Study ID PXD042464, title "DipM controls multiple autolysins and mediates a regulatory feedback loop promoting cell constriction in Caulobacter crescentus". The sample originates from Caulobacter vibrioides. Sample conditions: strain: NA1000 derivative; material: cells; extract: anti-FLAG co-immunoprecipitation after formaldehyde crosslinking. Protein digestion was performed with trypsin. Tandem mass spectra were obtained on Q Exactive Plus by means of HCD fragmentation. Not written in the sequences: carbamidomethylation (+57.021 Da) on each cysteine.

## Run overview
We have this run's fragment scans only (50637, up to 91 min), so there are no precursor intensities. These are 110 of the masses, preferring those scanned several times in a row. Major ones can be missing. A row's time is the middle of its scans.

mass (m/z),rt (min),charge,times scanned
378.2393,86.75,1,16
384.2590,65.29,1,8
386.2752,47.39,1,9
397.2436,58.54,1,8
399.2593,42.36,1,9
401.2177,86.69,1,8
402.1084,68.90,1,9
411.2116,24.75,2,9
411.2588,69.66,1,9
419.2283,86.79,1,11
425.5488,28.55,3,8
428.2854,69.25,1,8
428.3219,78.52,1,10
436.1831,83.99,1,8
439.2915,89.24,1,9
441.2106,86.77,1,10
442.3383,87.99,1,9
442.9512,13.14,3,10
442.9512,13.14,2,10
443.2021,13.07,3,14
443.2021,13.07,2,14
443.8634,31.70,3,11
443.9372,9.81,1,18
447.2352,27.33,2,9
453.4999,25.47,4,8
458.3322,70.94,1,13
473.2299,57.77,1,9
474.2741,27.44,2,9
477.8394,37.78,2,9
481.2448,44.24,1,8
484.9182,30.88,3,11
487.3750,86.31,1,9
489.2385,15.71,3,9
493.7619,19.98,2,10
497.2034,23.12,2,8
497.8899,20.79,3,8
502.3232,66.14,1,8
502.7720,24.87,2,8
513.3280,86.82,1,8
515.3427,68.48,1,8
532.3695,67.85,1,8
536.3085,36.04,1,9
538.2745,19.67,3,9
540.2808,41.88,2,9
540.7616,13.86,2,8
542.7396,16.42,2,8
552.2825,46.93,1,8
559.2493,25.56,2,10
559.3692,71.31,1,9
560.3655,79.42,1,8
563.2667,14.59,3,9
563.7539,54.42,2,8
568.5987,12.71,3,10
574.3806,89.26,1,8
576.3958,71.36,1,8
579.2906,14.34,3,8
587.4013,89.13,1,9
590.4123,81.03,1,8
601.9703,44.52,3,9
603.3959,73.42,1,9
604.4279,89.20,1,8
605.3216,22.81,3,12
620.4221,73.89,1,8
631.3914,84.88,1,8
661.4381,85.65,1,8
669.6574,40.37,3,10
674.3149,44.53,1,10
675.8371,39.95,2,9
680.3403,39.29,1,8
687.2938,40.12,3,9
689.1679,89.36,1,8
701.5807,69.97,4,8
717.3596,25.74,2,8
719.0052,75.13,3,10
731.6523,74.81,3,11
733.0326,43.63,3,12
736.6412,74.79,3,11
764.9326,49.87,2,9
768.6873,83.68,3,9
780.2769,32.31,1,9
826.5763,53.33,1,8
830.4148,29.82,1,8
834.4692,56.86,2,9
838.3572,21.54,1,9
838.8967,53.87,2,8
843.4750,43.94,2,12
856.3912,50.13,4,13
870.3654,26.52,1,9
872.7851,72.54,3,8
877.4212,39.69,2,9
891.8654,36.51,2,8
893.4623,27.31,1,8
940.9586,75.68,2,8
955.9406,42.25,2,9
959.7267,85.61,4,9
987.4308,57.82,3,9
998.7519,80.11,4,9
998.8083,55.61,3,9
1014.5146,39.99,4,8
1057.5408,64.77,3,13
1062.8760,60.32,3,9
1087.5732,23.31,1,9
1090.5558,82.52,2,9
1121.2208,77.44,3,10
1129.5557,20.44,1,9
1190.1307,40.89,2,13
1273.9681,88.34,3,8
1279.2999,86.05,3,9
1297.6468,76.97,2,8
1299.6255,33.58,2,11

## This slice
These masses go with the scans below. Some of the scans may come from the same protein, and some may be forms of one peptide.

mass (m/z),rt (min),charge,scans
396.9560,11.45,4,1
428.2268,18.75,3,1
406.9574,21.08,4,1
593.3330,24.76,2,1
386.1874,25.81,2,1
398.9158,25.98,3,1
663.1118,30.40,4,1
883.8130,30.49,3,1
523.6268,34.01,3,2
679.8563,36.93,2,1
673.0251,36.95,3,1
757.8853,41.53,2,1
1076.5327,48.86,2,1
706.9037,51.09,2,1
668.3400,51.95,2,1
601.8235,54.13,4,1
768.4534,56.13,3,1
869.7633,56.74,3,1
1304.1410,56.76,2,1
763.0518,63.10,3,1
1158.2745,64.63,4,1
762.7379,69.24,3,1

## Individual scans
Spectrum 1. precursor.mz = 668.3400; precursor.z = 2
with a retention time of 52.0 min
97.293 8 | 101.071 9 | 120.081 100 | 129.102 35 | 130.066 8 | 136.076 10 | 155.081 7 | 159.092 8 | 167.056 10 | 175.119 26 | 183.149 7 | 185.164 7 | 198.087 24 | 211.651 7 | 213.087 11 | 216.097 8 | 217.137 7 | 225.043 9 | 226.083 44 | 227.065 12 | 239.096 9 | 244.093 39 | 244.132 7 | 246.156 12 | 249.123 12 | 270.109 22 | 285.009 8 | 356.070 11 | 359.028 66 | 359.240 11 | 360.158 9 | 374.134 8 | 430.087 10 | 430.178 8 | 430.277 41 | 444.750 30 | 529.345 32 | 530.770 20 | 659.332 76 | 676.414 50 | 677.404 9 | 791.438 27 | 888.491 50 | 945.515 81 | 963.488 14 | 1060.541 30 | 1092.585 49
Identified fragments:
- y1, 175.119
- y2, 246.156
- y3, 359.240
- y4, 430.277
- y5, 529.345
- y6, 676.414
- y7, 791.438
- y8, 888.491
- y8^2, 444.750
- y9, 945.515
- y10, 1092.585
- b2, 244.093
- b2-H2O, 226.083
- b2-NH3, 227.065
- b3-NH3, 374.134
- a1, 101.071
- a2, 216.097
- p-H2O^2, 659.332
- int(GP), 155.081
- int(PD), 213.087
- int(GPD), 270.109
- int(PDF), 360.158
- Imm-F, 120.081
Putative peptide: QDFGPDFVALAR
Probability correct: 0.99
Protein: Uncharacterized protein (CCNA_01929, A0A0H3C938)

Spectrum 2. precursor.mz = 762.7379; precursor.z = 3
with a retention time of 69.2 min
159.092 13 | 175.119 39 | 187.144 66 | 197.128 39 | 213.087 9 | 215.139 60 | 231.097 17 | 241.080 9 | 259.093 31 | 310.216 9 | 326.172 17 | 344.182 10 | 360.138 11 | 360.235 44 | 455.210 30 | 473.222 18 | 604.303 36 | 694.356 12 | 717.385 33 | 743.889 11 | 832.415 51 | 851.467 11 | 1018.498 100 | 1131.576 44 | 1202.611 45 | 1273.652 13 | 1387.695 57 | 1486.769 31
Identified fragments:
- y1, 175.119
- y3, 360.235
- y5, 604.303
- y6, 717.385
- y7, 832.415
- y8, 1018.498
- y9, 1131.576
- y10, 1202.611
- y11, 1273.652
- y12, 1387.695
- y12^2, 694.356
- y13, 1486.769
- y13^2, 743.889
- b2, 215.139
- b3, 344.182
- b4, 473.222
- b2-H2O, 197.128
- b3-H2O, 326.172
- b4-H2O, 455.210
- a2, 187.144
- int(TE-H2O), 213.087
- int(TE), 231.097
- int(EE-H2O), 241.080
- int(EE), 259.093
- int(TEE), 360.138
- Imm-W, 159.092
Putative peptide: LTEELTIVNAALWDIEDGKR
Probability correct: 0.99
Protein: Uncharacterized protein (CCNA_01929, A0A0H3C938)

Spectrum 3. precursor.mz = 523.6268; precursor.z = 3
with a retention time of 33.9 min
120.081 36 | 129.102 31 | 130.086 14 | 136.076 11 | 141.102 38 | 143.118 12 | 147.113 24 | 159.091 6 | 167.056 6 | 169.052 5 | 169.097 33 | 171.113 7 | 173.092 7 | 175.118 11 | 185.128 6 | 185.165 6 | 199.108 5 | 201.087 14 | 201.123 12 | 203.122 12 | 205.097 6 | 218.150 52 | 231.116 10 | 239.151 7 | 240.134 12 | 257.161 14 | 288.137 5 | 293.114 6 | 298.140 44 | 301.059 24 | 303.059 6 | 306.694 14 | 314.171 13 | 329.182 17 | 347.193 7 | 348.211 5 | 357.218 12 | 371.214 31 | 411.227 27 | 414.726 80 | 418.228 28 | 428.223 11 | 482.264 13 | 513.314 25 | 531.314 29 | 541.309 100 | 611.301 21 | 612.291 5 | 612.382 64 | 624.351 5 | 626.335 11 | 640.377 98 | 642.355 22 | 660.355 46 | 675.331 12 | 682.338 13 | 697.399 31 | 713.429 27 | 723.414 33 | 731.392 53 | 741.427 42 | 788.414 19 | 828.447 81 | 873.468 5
Identified fragments:
- y1, 147.113
- y2, 218.150
- y3, 347.193
- y4, 418.228
- y5, 531.314
- y6, 660.355
- y7, 731.392
- y8, 828.447
- y8^2, 414.726
- b4, 428.223
- b5, 541.309
- b6, 640.377
- b7, 741.427
- b7^2, 371.214
- y1-H2O, 129.102
- y1-NH3, 130.086
- y2-NH3, 201.123
- y3-H2O, 329.182
- b2-NH3, 239.151
- b2-NH3^2, 120.081
- b7-H2O, 723.414
- b8-NH3^2, 411.227
- a5, 513.314
- a6, 612.382
- a7, 713.429
- int(PA-CO), 141.102
- int(GL-CO), 143.118
- int(PA), 169.097
- int(GL), 171.113
- int(AE-CO), 173.092
- int(LA), 185.128
- int(TP), 199.108
- int(AE), 201.087
- int(PAE), 298.140
- int(AEL), 314.171
- int(PAELA), 482.264
- int(PAELAE), 611.301
Putative peptide: VRDGLVTPAELAEAK
Probability correct: 0.99
Protein: Peptidase, M16 family (CCNA_03699, A0A0H3CC94)

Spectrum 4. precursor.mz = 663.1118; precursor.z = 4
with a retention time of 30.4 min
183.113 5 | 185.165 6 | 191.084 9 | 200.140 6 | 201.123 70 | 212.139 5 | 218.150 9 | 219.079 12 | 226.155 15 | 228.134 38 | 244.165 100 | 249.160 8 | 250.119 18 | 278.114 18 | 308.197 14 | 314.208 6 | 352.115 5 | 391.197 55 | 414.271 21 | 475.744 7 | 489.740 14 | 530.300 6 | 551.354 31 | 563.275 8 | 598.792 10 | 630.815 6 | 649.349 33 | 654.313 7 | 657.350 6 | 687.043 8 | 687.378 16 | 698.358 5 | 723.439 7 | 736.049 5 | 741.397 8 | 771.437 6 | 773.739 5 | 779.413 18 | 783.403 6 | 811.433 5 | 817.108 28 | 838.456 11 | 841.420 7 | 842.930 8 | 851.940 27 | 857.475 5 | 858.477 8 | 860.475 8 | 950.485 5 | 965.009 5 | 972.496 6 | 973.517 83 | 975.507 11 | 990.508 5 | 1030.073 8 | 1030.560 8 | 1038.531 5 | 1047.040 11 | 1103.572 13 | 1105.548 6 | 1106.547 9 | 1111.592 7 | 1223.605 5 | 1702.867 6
Identified fragments:
- y2, 244.165
- y5, 551.354
- y7, 723.439
- y16^2, 860.475
- y18^2, 973.517
- y18^3, 649.349
- y19^3, 687.043
- y20^2, 1111.592
- y20^3, 741.397
- y21^3, 779.413
- y22^3, 817.108
- b2, 201.123
- b3, 314.208
- y2-H2O, 226.155
- y18-NH3^2, 965.009
- b2-H2O, 183.113
- b18-H2O^2, 990.508
- int(IN-CO), 200.140
- int(IN), 228.134
- int(NY-CO), 250.119
- int(NY), 278.114
- int(PPI), 308.197
- int(INY), 391.197
- y19^3+i, 687.378
Putative peptide: TVINYLPEKDRPAGEKDATPPIPK
Probability correct: 0.90
Protein: Peptidase, M16 family (CCNA_03699, A0A0H3CC94)

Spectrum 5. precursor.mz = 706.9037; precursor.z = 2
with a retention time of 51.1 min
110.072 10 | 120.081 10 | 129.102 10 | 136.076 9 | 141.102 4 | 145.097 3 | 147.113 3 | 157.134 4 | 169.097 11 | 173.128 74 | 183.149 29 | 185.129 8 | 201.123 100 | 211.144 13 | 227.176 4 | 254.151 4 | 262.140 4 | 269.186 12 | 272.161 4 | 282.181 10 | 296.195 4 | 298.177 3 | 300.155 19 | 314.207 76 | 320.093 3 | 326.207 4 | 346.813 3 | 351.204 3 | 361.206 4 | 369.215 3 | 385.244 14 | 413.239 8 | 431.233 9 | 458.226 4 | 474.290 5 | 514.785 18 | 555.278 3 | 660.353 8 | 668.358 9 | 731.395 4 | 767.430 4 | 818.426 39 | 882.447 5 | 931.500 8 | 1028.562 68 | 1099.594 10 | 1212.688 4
Identified fragments:
- y1, 147.113
- y2, 262.140
- y3, 361.206
- y4, 474.290
- y6, 660.353
- y7, 731.395
- y8, 818.426
- y9, 931.500
- y10, 1028.562
- y10^2, 514.785
- y11, 1099.594
- y12, 1212.688
- b2, 201.123
- b3, 314.207
- b4, 385.244
- y1-H2O, 129.102
- b3-H2O, 296.195
- a2, 173.128
- int(AP-CO), 141.102
- int(LA-CO), 157.134
- int(AP), 169.097
- int(PI-CO), 183.149
- int(LA), 185.129
- int(PI), 211.144
- int(IL), 227.176
- int(ISA-H2O), 254.151
- int(ISA), 272.161
- int(LAP), 282.181
- int(PIS), 298.177
- int(GEL), 300.155
- int(APIS), 369.215
- int(PISAGE), 555.278
Putative peptide: SILAPISAGELVDK
Probability correct: 0.99
Protein: Uncharacterized protein (CCNA_01929, A0A0H3C938)

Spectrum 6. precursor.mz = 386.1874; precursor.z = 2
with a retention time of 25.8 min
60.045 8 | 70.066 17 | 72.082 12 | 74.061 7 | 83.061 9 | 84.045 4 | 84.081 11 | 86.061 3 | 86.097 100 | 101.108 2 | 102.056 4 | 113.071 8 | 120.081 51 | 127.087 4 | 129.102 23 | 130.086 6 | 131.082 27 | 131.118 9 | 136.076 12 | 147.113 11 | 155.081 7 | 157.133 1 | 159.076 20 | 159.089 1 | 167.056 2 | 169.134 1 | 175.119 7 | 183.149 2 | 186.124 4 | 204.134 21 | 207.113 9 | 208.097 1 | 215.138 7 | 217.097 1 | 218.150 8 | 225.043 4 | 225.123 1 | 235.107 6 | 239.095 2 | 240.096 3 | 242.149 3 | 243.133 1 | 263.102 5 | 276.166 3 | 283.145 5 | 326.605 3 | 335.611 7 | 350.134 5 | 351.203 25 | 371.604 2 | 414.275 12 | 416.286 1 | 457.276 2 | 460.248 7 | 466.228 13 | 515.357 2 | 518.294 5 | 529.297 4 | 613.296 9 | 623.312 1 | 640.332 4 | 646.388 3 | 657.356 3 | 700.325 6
Identified fragments:
- y1, 147.113
- y2, 204.134
- y3, 351.203
- y4, 466.228
- y5, 613.296
- y6, 700.325
- b2, 159.076
- y1-H2O, 129.102
- y1-NH3, 130.086
- y2-H2O, 186.124
- a2, 131.082
- int(SFD), 350.134
- Imm-S, 60.045
- Imm-K-NH3, 84.081
- Imm-K, 101.108
- Imm-F, 120.081
Putative peptide: ASFDFGK
Probability correct: 0.99
Protein: Dihydrolipoyl dehydrogenase (CCNA_01805, A0A0H3C955)

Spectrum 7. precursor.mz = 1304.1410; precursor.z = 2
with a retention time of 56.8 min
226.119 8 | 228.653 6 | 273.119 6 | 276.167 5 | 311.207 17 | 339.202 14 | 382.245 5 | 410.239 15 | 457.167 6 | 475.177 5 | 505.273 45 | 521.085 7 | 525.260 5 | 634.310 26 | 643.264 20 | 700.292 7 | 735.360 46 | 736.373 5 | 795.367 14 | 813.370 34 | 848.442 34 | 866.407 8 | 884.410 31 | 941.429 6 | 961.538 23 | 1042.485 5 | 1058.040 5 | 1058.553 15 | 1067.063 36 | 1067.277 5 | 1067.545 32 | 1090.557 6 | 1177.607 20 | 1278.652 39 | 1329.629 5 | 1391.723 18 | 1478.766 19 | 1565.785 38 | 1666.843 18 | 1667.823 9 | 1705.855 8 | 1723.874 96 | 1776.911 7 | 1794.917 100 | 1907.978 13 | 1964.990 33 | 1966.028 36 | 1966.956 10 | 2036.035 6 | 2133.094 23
Identified fragments:
- y2, 276.167
- y5, 505.273
- y6, 634.310
- y7, 735.360
- y8, 848.442
- y9, 961.538
- y10, 1090.557
- y11, 1177.607
- y12, 1278.652
- y13, 1391.723
- y14, 1478.766
- y15, 1565.785
- y16, 1666.843
- y17, 1723.874
- y18, 1794.917
- y19, 1907.978
- y20, 1964.990
- y21, 2036.035
- y22, 2133.094
- y22^2, 1067.063
- b4, 273.119
- b6, 475.177
- b8, 643.264
- b9, 700.292
- b10, 813.370
- b11, 884.410
- b12, 941.429
- b13, 1042.485
- b16, 1329.629
- y17-H2O, 1705.855
- y18-H2O, 1776.911
- y22-H2O^2, 1058.040
- y22-NH3^2, 1058.553
- b6-H2O, 457.167
- b10-H2O, 795.367
- b11-H2O, 866.407
- int(PAG), 226.119
- int(PAGL), 339.202
- int(PAGLA), 410.239
Putative peptide: GGASSDPAGLAGTSSLTSELLTEGTATR
Probability correct: 0.99
Protein: Peptidase, M16 family (CCNA_03699, A0A0H3CC94)

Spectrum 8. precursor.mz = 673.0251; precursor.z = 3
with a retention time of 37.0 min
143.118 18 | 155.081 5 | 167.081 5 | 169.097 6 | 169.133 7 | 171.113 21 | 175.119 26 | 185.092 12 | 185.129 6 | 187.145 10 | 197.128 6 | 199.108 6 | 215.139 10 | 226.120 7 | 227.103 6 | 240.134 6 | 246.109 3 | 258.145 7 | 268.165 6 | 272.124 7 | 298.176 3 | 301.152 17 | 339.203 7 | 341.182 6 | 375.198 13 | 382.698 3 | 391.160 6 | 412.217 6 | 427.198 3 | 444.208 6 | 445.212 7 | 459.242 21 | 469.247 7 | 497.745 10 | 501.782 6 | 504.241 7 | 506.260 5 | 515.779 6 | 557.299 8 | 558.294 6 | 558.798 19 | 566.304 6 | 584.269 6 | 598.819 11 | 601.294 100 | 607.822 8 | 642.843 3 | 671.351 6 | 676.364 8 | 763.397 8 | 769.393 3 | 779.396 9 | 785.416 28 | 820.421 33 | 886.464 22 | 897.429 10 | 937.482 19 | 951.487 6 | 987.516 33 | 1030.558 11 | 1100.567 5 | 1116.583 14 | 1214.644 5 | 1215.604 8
Identified fragments:
- y1, 175.119
- y3, 375.198
- y4, 504.241
- y5, 601.294
- y5^2, 301.152
- y7, 785.416
- y8, 886.464
- y9, 987.516
- b2, 171.113
- b3, 258.145
- b7, 763.397
- b8, 820.421
- b9^2, 459.242
- b10, 1030.558
- b10^2, 515.779
- b11^2, 566.304
- y5-NH3, 584.269
- b3-H2O, 240.134
- b4-H2O, 339.203
- b11-H2O^2, 557.299
- b12-H2O, 1214.644
- b12-H2O^2, 607.822
- a2, 143.118
- int(GP), 155.081
- int(AP), 169.097
- int(LA), 185.129
- int(IT-CO), 187.145
- int(IT-H2O), 197.128
- int(PE-CO), 199.108
- int(IT), 215.139
- int(PE), 227.103
- int(GPI), 268.165
- int(VKYD), 506.260
Putative peptide: VASVKYDGPITTLAPEAER
Probability correct: 0.99
Protein: Peptidase, M16 family (CCNA_03699, A0A0H3CC94)

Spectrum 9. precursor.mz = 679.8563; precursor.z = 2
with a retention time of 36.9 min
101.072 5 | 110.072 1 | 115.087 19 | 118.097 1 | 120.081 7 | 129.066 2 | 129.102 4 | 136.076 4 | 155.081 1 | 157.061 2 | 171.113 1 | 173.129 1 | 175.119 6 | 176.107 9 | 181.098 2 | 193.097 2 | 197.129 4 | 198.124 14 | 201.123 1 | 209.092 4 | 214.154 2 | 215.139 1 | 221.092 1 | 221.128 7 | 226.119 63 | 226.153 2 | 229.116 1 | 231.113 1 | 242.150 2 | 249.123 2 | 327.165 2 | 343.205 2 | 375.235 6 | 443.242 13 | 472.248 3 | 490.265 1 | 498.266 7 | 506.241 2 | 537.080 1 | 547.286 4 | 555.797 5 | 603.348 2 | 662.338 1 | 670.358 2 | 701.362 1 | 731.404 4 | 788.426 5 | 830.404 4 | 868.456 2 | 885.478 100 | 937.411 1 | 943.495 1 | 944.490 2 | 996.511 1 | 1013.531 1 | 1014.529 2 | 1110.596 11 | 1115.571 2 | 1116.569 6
Identified fragments:
- y1, 175.119
- y3, 375.235
- y4, 490.265
- y5, 603.348
- y7, 731.404
- y8, 788.426
- y9, 885.478
- y9^2, 443.242
- y10, 1013.531
- y11, 1110.596
- y11^2, 555.797
- b2, 249.123
- y4-H2O, 472.248
- y9-NH3, 868.456
- y10-NH3, 996.511
- y10-H2O^2, 498.266
- y11-NH3^2, 547.286
- b2-H2O, 231.113
- a2, 221.128
- int(GA), 129.066
- int(PG), 155.081
- int(SL-CO), 173.129
- int(PQ-CO), 198.124
- int(SL), 201.123
- int(PQ), 226.119
- int(LD), 229.116
- int(GAL), 242.150
- int(TPQ), 327.165
- Imm-Q, 101.072
- Imm-F, 120.081
- y10+i, 1014.529
Putative peptide: FTPQPGGALDSLR
Probability correct: 0.99
Protein: Anthranilate synthase component 1 (trpE, A0A0H3C9J6)

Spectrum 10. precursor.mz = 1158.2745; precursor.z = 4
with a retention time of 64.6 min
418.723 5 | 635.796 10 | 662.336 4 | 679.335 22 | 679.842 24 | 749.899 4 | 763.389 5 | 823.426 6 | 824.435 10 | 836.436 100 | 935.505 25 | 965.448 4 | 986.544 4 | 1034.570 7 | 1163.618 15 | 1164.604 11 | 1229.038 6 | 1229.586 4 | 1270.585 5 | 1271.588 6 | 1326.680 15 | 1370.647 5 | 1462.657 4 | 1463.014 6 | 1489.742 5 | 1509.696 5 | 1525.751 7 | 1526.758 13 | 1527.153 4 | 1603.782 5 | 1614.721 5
Identified fragments:
- y7, 836.436
- y7^2, 418.723
- y8, 935.505
- y9, 1034.570
- y10, 1163.618
- y11, 1326.680
- y12, 1489.742
- y13, 1603.782
Putative peptide: NMPNETVDRLTEDVGGFNNASTWDDFTNYYEVVPANHLER
Probability correct: 0.60
Protein: Peptidase, M16 family (CCNA_03699, A0A0H3CC94), if the peptide is right

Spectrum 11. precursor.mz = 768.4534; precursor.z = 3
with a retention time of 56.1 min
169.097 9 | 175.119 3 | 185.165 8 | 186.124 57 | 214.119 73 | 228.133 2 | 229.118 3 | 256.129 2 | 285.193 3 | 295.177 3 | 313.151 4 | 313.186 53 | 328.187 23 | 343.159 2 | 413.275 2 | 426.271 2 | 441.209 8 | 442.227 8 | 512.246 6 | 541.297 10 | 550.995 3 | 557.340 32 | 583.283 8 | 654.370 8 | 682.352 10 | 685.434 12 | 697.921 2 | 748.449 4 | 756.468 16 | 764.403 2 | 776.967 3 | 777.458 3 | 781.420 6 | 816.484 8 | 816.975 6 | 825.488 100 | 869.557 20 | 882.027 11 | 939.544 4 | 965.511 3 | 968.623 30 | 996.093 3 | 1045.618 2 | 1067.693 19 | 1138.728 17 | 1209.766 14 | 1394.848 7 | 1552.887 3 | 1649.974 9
Identified fragments:
- y1, 175.119
- y5, 557.340
- y6, 685.434
- y7, 756.468
- y8, 869.557
- y9, 968.623
- y10, 1067.693
- y11, 1138.728
- y12, 1209.766
- y14, 1394.848
- y14^2, 697.921
- y15^2, 748.449
- y16^2, 776.967
- y17, 1649.974
- y17^2, 825.488
- y18^2, 882.027
- y19^2, 939.544
- y20^2, 996.093
- y21^2, 1045.618
- b2, 214.119
- b3, 313.186
- b4, 426.271
- b5, 541.297
- y17-H2O^2, 816.484
- y17-NH3^2, 816.975
- b3-H2O, 295.177
- a2, 186.124
- a3, 285.193
- int(PA), 169.097
- int(ID), 229.118
- int(PGT), 256.129
- int(PGTG), 313.151
- int(VID), 328.187
- int(PGTGQ), 441.209
- int(PGTGQA), 512.246
Putative peptide: NVVIDLPGTGQAAVVLAKPAITR
Probability correct: 0.99
Protein: Peptidase, M16 family (CCNA_03699, A0A0H3CC94)

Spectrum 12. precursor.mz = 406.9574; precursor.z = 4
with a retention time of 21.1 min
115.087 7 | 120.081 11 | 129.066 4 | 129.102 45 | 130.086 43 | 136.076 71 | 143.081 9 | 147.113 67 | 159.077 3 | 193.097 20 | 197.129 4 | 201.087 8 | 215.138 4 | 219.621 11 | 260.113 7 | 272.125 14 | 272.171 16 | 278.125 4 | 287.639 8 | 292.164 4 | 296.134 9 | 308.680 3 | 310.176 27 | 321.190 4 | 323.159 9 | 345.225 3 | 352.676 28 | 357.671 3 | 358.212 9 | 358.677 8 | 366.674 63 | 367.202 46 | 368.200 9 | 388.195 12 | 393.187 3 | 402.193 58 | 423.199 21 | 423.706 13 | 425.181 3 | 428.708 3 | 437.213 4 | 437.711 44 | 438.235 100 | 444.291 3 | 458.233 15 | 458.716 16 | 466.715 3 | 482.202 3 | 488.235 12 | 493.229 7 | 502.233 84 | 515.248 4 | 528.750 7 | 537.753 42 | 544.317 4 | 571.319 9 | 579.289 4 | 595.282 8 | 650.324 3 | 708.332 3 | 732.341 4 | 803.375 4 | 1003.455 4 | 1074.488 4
Identified fragments:
- y1, 147.113
- y2, 310.176
- y3, 367.202
- y4, 438.235
- y4^2, 219.621
- b2, 159.077
- b3, 296.134
- b4, 425.181
- b5, 482.202
- b6, 595.282
- b7, 732.341
- b7^2, 366.674
- b8, 803.375
- b8^2, 402.193
- b9^2, 437.711
- b10, 1003.455
- b10^2, 502.233
- b11, 1074.488
- b11^2, 537.753
- y1-H2O, 129.102
- y1-NH3, 130.086
- y2-H2O, 292.164
- b3-H2O, 278.125
- b7-H2O^2, 357.671
- b8-H2O^2, 393.187
- b9-H2O^2, 428.708
- b10-H2O^2, 493.229
- b11-H2O^2, 528.750
- int(AA-CO), 115.087
- int(AG), 129.066
- int(AA), 143.081
- int(AE), 201.087
- int(AAE), 272.125
- int(HEGI), 437.213
- Imm-Y, 136.076
Putative peptide: ASHEGIHAAEAIAGYK
Probability correct: 0.99
Protein: Dihydrolipoyl dehydrogenase (CCNA_01805, A0A0H3C955)

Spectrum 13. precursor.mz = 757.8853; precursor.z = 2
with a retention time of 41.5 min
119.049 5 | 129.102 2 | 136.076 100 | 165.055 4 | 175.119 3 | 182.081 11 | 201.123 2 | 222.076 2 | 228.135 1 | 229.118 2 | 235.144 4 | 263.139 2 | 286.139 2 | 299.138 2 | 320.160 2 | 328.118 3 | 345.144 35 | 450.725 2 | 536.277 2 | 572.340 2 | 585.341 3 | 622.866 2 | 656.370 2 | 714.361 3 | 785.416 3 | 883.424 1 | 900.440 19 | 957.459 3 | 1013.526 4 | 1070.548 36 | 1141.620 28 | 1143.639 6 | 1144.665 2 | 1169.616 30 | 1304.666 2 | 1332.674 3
Identified fragments:
- y1, 175.119
- y10, 1070.548
- y11, 1169.616
Putative peptide: (ac)-M(ox)RVAPGPTLETER
Probability correct: 0.40
Protein: Ribosomal-protein-alanine acetyltransferase (CCNA_00329, A0A0H3C6J1), if the peptide is right

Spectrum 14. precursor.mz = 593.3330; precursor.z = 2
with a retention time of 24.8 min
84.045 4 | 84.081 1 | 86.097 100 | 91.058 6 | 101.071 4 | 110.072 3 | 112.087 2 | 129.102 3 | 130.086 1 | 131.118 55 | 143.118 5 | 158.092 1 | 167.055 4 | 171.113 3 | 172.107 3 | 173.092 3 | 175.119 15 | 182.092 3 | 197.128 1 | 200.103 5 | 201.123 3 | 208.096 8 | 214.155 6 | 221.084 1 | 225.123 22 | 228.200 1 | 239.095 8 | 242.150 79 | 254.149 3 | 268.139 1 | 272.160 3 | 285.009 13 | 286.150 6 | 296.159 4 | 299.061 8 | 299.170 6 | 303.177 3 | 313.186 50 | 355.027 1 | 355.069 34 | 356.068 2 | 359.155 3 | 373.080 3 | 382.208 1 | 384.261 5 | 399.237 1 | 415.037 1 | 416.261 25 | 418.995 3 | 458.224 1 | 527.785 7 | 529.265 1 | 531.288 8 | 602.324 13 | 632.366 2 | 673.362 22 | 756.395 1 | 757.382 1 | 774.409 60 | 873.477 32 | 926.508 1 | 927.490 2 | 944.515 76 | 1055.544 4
Identified fragments:
- y1, 175.119
- y2, 303.177
- y3, 416.261
- y4, 531.288
- y5, 602.324
- y6, 673.362
- y7, 774.409
- y8, 873.477
- y9, 944.515
- b2, 242.150
- b3, 313.186
- y1-NH3, 158.092
- y2-NH3, 286.150
- y3-NH3, 399.237
- y7-H2O, 756.395
- y7-NH3, 757.382
- y9-H2O, 926.508
- y9-NH3, 927.490
- y10-NH3, 1055.544
- y10-H2O^2, 527.785
- b2-NH3, 225.123
- b3-NH3, 296.159
- a2, 214.155
- int(AV-CO), 143.118
- int(AV), 171.113
- int(QA-CO), 172.107
- int(TA), 173.092
- int(QA), 200.103
- int(VT), 201.123
- int(AVT-H2O), 254.149
- int(AVT), 272.160
- int(QAV), 299.170
- int(TAAD), 359.155
- Imm-Q-NH3, 84.045
- Imm-L/I, 86.097
- Imm-Q, 101.071
- Imm-R-NH3, 112.087
Putative peptide: LQAVTAADIQR
Probability correct: 0.99
Protein: Peptidase, M16 family (CCNA_03699, A0A0H3CC94)

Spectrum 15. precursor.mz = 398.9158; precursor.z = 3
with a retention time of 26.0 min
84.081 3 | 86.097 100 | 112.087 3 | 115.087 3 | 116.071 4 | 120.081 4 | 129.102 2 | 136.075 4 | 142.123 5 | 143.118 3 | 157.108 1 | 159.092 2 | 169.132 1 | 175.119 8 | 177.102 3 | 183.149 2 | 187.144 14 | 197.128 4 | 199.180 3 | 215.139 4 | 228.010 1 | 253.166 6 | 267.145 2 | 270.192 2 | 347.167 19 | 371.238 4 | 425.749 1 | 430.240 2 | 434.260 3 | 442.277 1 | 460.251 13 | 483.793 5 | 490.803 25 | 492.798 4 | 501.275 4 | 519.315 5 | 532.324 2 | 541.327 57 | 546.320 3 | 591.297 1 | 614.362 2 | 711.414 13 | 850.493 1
Identified fragments:
- y1, 116.071
- y4, 430.240
- y5, 501.275
- y6, 614.362
- y7, 711.414
- y8^2, 434.260
- y9^2, 490.803
- y10^2, 541.327
- b2, 215.139
- y8-NH3, 850.493
- y8-NH3^2, 425.749
- y10-H2O^2, 532.324
- b2-H2O, 197.128
- a2, 187.144
- int(IR), 270.192
- int(TIR), 371.238
- Imm-L/I, 86.097
- Imm-R-NH3, 112.087
Putative peptide: ITIRPIAGTRP
Probability correct: 0.99
Protein: Anthranilate synthase component 1 (trpE, A0A0H3C9J6)

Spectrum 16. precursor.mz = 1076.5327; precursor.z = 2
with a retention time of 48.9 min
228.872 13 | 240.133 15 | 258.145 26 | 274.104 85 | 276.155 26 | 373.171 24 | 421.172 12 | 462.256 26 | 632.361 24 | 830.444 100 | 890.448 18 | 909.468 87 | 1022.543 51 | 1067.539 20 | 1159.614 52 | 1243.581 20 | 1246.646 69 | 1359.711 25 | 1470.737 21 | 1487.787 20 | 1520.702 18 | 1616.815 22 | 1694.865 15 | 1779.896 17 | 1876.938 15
Identified fragments:
- y2, 276.155
- y4, 462.256
- y6, 632.361
- y9, 909.468
- y10, 1022.543
- y11, 1159.614
- y12, 1246.646
- y13, 1359.711
- y14, 1487.787
- y15, 1616.815
- y16, 1779.896
- y16^2, 890.448
- b3, 274.104
- b4, 373.171
- b11, 1243.581
- b14, 1520.702
- y2-H2O, 258.145
- y14-NH3, 1470.737
- p-H2O^2, 1067.539
- int(YEQ), 421.172
Putative peptide: SGEVYEQLSHLGGYGLSVEK
Probability correct: 0.99
Protein: Dihydrolipoyl dehydrogenase (CCNA_01805, A0A0H3C955)

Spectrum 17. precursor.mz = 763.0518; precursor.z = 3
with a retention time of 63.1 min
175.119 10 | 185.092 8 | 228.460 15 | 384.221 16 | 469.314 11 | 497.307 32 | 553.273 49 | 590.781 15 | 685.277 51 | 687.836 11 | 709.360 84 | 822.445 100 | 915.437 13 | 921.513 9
Identified fragments:
- y1, 175.119
- y5, 553.273
- y7, 709.360
- y8, 822.445
- y9, 921.513
- int(PS), 185.092
- int(QGVV), 384.221
Putative peptide: ADPSYYQGVVANTVLGVGFSSR
Probability correct: 0.60
Protein: Peptidase, M16 family (CCNA_03699, A0A0H3CC94), if the peptide is right

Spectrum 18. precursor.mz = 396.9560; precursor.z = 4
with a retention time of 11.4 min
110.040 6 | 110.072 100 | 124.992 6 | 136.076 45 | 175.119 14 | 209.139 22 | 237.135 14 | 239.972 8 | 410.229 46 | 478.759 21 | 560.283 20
Identified fragments:
- y1, 175.119
- y6^2, 410.229
- y7^2, 478.759
- y8^2, 560.283
- b2, 237.135
- a2, 209.139
- Imm-H, 110.072
- Imm-Y, 136.076
Putative peptide: HVTQYHYERPVR
Probability correct: 0.90
Protein: Transglutaminase-like enzyme (CCNA_01672, A0A0H3C8M8)

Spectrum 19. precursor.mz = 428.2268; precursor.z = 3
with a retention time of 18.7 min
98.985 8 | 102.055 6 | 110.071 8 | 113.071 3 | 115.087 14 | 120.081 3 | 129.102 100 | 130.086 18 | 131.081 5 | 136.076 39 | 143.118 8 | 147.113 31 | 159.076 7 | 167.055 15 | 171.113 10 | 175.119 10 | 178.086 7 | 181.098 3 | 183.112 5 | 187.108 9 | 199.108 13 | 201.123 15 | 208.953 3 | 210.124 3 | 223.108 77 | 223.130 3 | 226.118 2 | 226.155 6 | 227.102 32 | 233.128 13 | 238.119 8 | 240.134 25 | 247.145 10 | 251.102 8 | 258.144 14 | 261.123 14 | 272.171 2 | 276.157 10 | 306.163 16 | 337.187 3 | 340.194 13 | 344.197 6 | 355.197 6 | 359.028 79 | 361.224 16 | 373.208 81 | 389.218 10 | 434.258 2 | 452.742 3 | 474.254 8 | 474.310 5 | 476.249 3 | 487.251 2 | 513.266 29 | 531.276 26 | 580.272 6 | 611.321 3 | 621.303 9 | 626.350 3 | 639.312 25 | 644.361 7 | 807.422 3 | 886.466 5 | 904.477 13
Identified fragments:
- y1, 147.113
- y2, 276.157
- y3, 373.208
- y3^2, 187.108
- y4, 474.254
- y5, 531.276
- y6, 644.361
- y7, 807.422
- y8, 904.477
- y8^2, 452.742
- b2, 251.102
- b4, 476.249
- b5, 639.312
- y1-H2O, 129.102
- y1-NH3, 130.086
- y2-H2O, 258.144
- y3-H2O, 355.197
- y5-H2O, 513.266
- y6-H2O, 626.350
- y8-H2O, 886.466
- b3-H2O^2, 181.098
- b5-H2O, 621.303
- a2, 223.108
- a5, 611.321
- int(GT-CO), 131.081
- int(LG-CO), 143.118
- int(GT), 159.076
- int(LG), 171.113
- int(TP), 199.108
- int(KP), 226.155
- int(PE), 227.102
- int(PY-CO), 233.128
- int(PY), 261.123
- int(YKP), 389.218
- Imm-E, 102.055
- Imm-Y, 136.076
Putative peptide: SYKPYLGTPEK
Probability correct: 0.99
Protein: Uncharacterized protein (CCNA_01929, A0A0H3C938)

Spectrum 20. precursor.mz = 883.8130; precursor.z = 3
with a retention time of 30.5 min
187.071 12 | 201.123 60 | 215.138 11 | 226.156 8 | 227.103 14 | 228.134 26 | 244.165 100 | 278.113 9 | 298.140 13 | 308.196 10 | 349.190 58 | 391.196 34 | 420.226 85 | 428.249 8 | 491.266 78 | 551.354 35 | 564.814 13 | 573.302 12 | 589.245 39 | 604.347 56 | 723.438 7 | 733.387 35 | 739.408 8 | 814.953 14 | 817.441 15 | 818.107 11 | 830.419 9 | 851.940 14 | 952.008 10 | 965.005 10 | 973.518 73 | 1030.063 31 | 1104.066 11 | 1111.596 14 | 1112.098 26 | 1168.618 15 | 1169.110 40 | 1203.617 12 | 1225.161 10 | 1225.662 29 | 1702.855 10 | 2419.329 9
Same neutral mass as scan 4, at another charge and at about the same time. Shared peaks include that scan's b2, y2, y5, y7, y18^2 and y20^2.
Identified fragments:
- y2, 244.165
- y5, 551.354
- y7, 723.438
- y18^2, 973.518
- y19^2, 1030.063
- y20^2, 1111.596
- y21^2, 1168.618
- y22^2, 1225.161
- b2, 201.123
- b4, 428.249
- y2-H2O, 226.156
- y18-NH3^2, 965.005
- b5-H2O, 573.302
- int(PPI), 308.196
- int(INY), 391.196
- y20^2+i, 1112.098
- y21^2+i, 1169.110
Putative peptide: TVINYLPEKDRPAGEKDATPPIPK
Probability correct: 0.90
Protein: Peptidase, M16 family (CCNA_03699, A0A0H3CC94)

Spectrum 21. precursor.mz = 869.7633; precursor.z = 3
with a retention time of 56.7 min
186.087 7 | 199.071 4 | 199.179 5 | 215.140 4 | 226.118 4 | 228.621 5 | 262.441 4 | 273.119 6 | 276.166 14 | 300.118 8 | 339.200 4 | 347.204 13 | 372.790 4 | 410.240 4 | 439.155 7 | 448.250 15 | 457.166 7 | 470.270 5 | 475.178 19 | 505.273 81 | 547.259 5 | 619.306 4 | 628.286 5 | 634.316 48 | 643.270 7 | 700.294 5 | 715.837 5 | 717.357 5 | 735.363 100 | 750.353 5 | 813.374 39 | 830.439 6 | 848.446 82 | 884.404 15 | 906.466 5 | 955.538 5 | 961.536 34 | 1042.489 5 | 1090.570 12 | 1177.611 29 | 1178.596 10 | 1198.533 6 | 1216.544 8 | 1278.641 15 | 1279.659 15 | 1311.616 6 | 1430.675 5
The same neutral mass as scan 7, at another charge and at about the same time. The peaks in common include scan 7's y5, y6, y7, y8, y9, y10, y11 and y12.
Identified fragments:
- y2, 276.166
- y3, 347.204
- y4, 448.250
- y5, 505.273
- y6, 634.316
- y7, 735.363
- y8, 848.446
- y9, 961.536
- y10, 1090.570
- y11, 1177.611
- y12, 1278.641
- b3, 186.087
- b4, 273.119
- b6, 475.178
- b8, 643.270
- b9, 700.294
- b10, 813.374
- b11, 884.404
- b13, 1042.489
- b15, 1216.544
- b17, 1430.675
- y7-H2O, 717.357
- y8-H2O, 830.439
- b6-H2O, 457.166
- b15-H2O, 1198.533
- b16-H2O, 1311.616
- int(LT), 215.140
- int(PAG), 226.118
- int(SDP), 300.118
- int(PAGLA), 410.240
Putative peptide: GGASSDPAGLAGTSSLTSELLTEGTATR
Probability correct: 0.99
Protein: Peptidase, M16 family (CCNA_03699, A0A0H3CC94)

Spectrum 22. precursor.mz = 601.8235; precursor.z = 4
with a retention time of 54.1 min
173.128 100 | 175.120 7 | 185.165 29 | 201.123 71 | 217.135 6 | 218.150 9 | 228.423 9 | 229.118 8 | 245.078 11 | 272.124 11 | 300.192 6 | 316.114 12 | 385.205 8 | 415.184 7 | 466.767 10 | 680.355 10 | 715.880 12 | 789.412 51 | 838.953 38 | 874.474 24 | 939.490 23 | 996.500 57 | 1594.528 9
Identified fragments:
- y1, 175.120
- y11^2, 680.355
- y12^2, 715.880
- y13^2, 789.412
- y14^2, 838.953
- y15^2, 874.474
- y17^2, 996.500
- b2, 201.123
- b3, 300.192
- a2, 173.128
- int(ID), 229.118
- int(DE), 245.078
- int(DEA), 316.114
- int(DEAV), 415.184
Putative peptide: SLVIDEAVFASERDVVKEELR
Probability correct: 0.90
Protein: Peptidase, M16 family (CCNA_03699, A0A0H3CC94)

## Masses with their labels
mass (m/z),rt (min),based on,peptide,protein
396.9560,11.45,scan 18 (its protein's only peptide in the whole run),HVTQYHYERPVR,Transglutaminase-like enzyme (A0A0H3C8M8) (rests on one peptide)
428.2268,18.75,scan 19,SYKPYLGTPEK,Uncharacterized protein (A0A0H3C938)
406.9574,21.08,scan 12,ASHEGIHAAEAIAGYK,Dihydrolipoyl dehydrogenase (A0A0H3C955)
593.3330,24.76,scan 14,LQAVTAADIQR,"Peptidase, M16 family (A0A0H3CC94)"
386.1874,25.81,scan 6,ASFDFGK,Dihydrolipoyl dehydrogenase (A0A0H3C955)
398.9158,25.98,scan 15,ITIRPIAGTRP,trpE
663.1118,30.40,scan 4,TVINYLPEKDRPAGEKDATPPIPK,"Peptidase, M16 family (A0A0H3CC94)"
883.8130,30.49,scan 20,TVINYLPEKDRPAGEKDATPPIPK,"Peptidase, M16 family (A0A0H3CC94)"
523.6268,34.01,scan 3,VRDGLVTPAELAEAK,"Peptidase, M16 family (A0A0H3CC94)"
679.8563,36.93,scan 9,FTPQPGGALDSLR,trpE
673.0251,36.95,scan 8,VASVKYDGPITTLAPEAER,"Peptidase, M16 family (A0A0H3CC94)"
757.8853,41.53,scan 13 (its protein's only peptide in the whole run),(ac)-M(ox)RVAPGPTLETER (only a guess),"Ribosomal-protein-alanine acetyltransferase (A0A0H3C6J1), if the peptide is right (rests on one peptide)"
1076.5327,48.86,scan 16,SGEVYEQLSHLGGYGLSVEK,Dihydrolipoyl dehydrogenase (A0A0H3C955)
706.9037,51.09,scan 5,SILAPISAGELVDK,Uncharacterized protein (A0A0H3C938)
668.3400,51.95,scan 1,QDFGPDFVALAR,Uncharacterized protein (A0A0H3C938)
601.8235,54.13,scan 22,SLVIDEAVFASERDVVKEELR,"Peptidase, M16 family (A0A0H3CC94)"
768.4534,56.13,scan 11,NVVIDLPGTGQAAVVLAKPAITR,"Peptidase, M16 family (A0A0H3CC94)"
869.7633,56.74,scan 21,GGASSDPAGLAGTSSLTSELLTEGTATR,"Peptidase, M16 family (A0A0H3CC94)"
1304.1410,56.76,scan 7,GGASSDPAGLAGTSSLTSELLTEGTATR,"Peptidase, M16 family (A0A0H3CC94)"
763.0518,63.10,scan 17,ADPSYYQGVVANTVLGVGFSSR (uncertain),"Peptidase, M16 family (A0A0H3CC94), if the peptide is right"
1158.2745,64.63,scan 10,NMPNETVDRLTEDVGGFNNASTWDDFTNYYEVVPANHLER (uncertain),"Peptidase, M16 family (A0A0H3CC94), if the peptide is right"
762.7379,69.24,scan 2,LTEELTIVNAALWDIEDGKR,Uncharacterized protein (A0A0H3C938)

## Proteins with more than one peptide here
- Scans 1, 2, 5 and 19: 4 peptides of Uncharacterized protein (CCNA_01929, A0A0H3C938). These scans cover residues 2-15, 59-78, 84-95 and 124-134 of its 134 residues.
- Scans 3, 4, 7, 8, 11, 14, 20, 21 and 22: 7 peptides of Peptidase, M16 family (CCNA_03699, A0A0H3CC94). These scans cover residues 151-171, 373-387, 428-438, 450-492, 539-566 and 736-758 of its 948 residues. Scans 10 and 17 may belong here too.
- Scans 6, 12 and 16: 3 peptides of Dihydrolipoyl dehydrogenase (CCNA_01805, A0A0H3C955). These scans cover residues 56-82 and 324-339 of its 466 residues.
- Scans 9 and 15: 2 peptides of Anthranilate synthase component 1 (trpE, A0A0H3C9J6). These scans cover residues 93-105 and 306-316 of its 513 residues.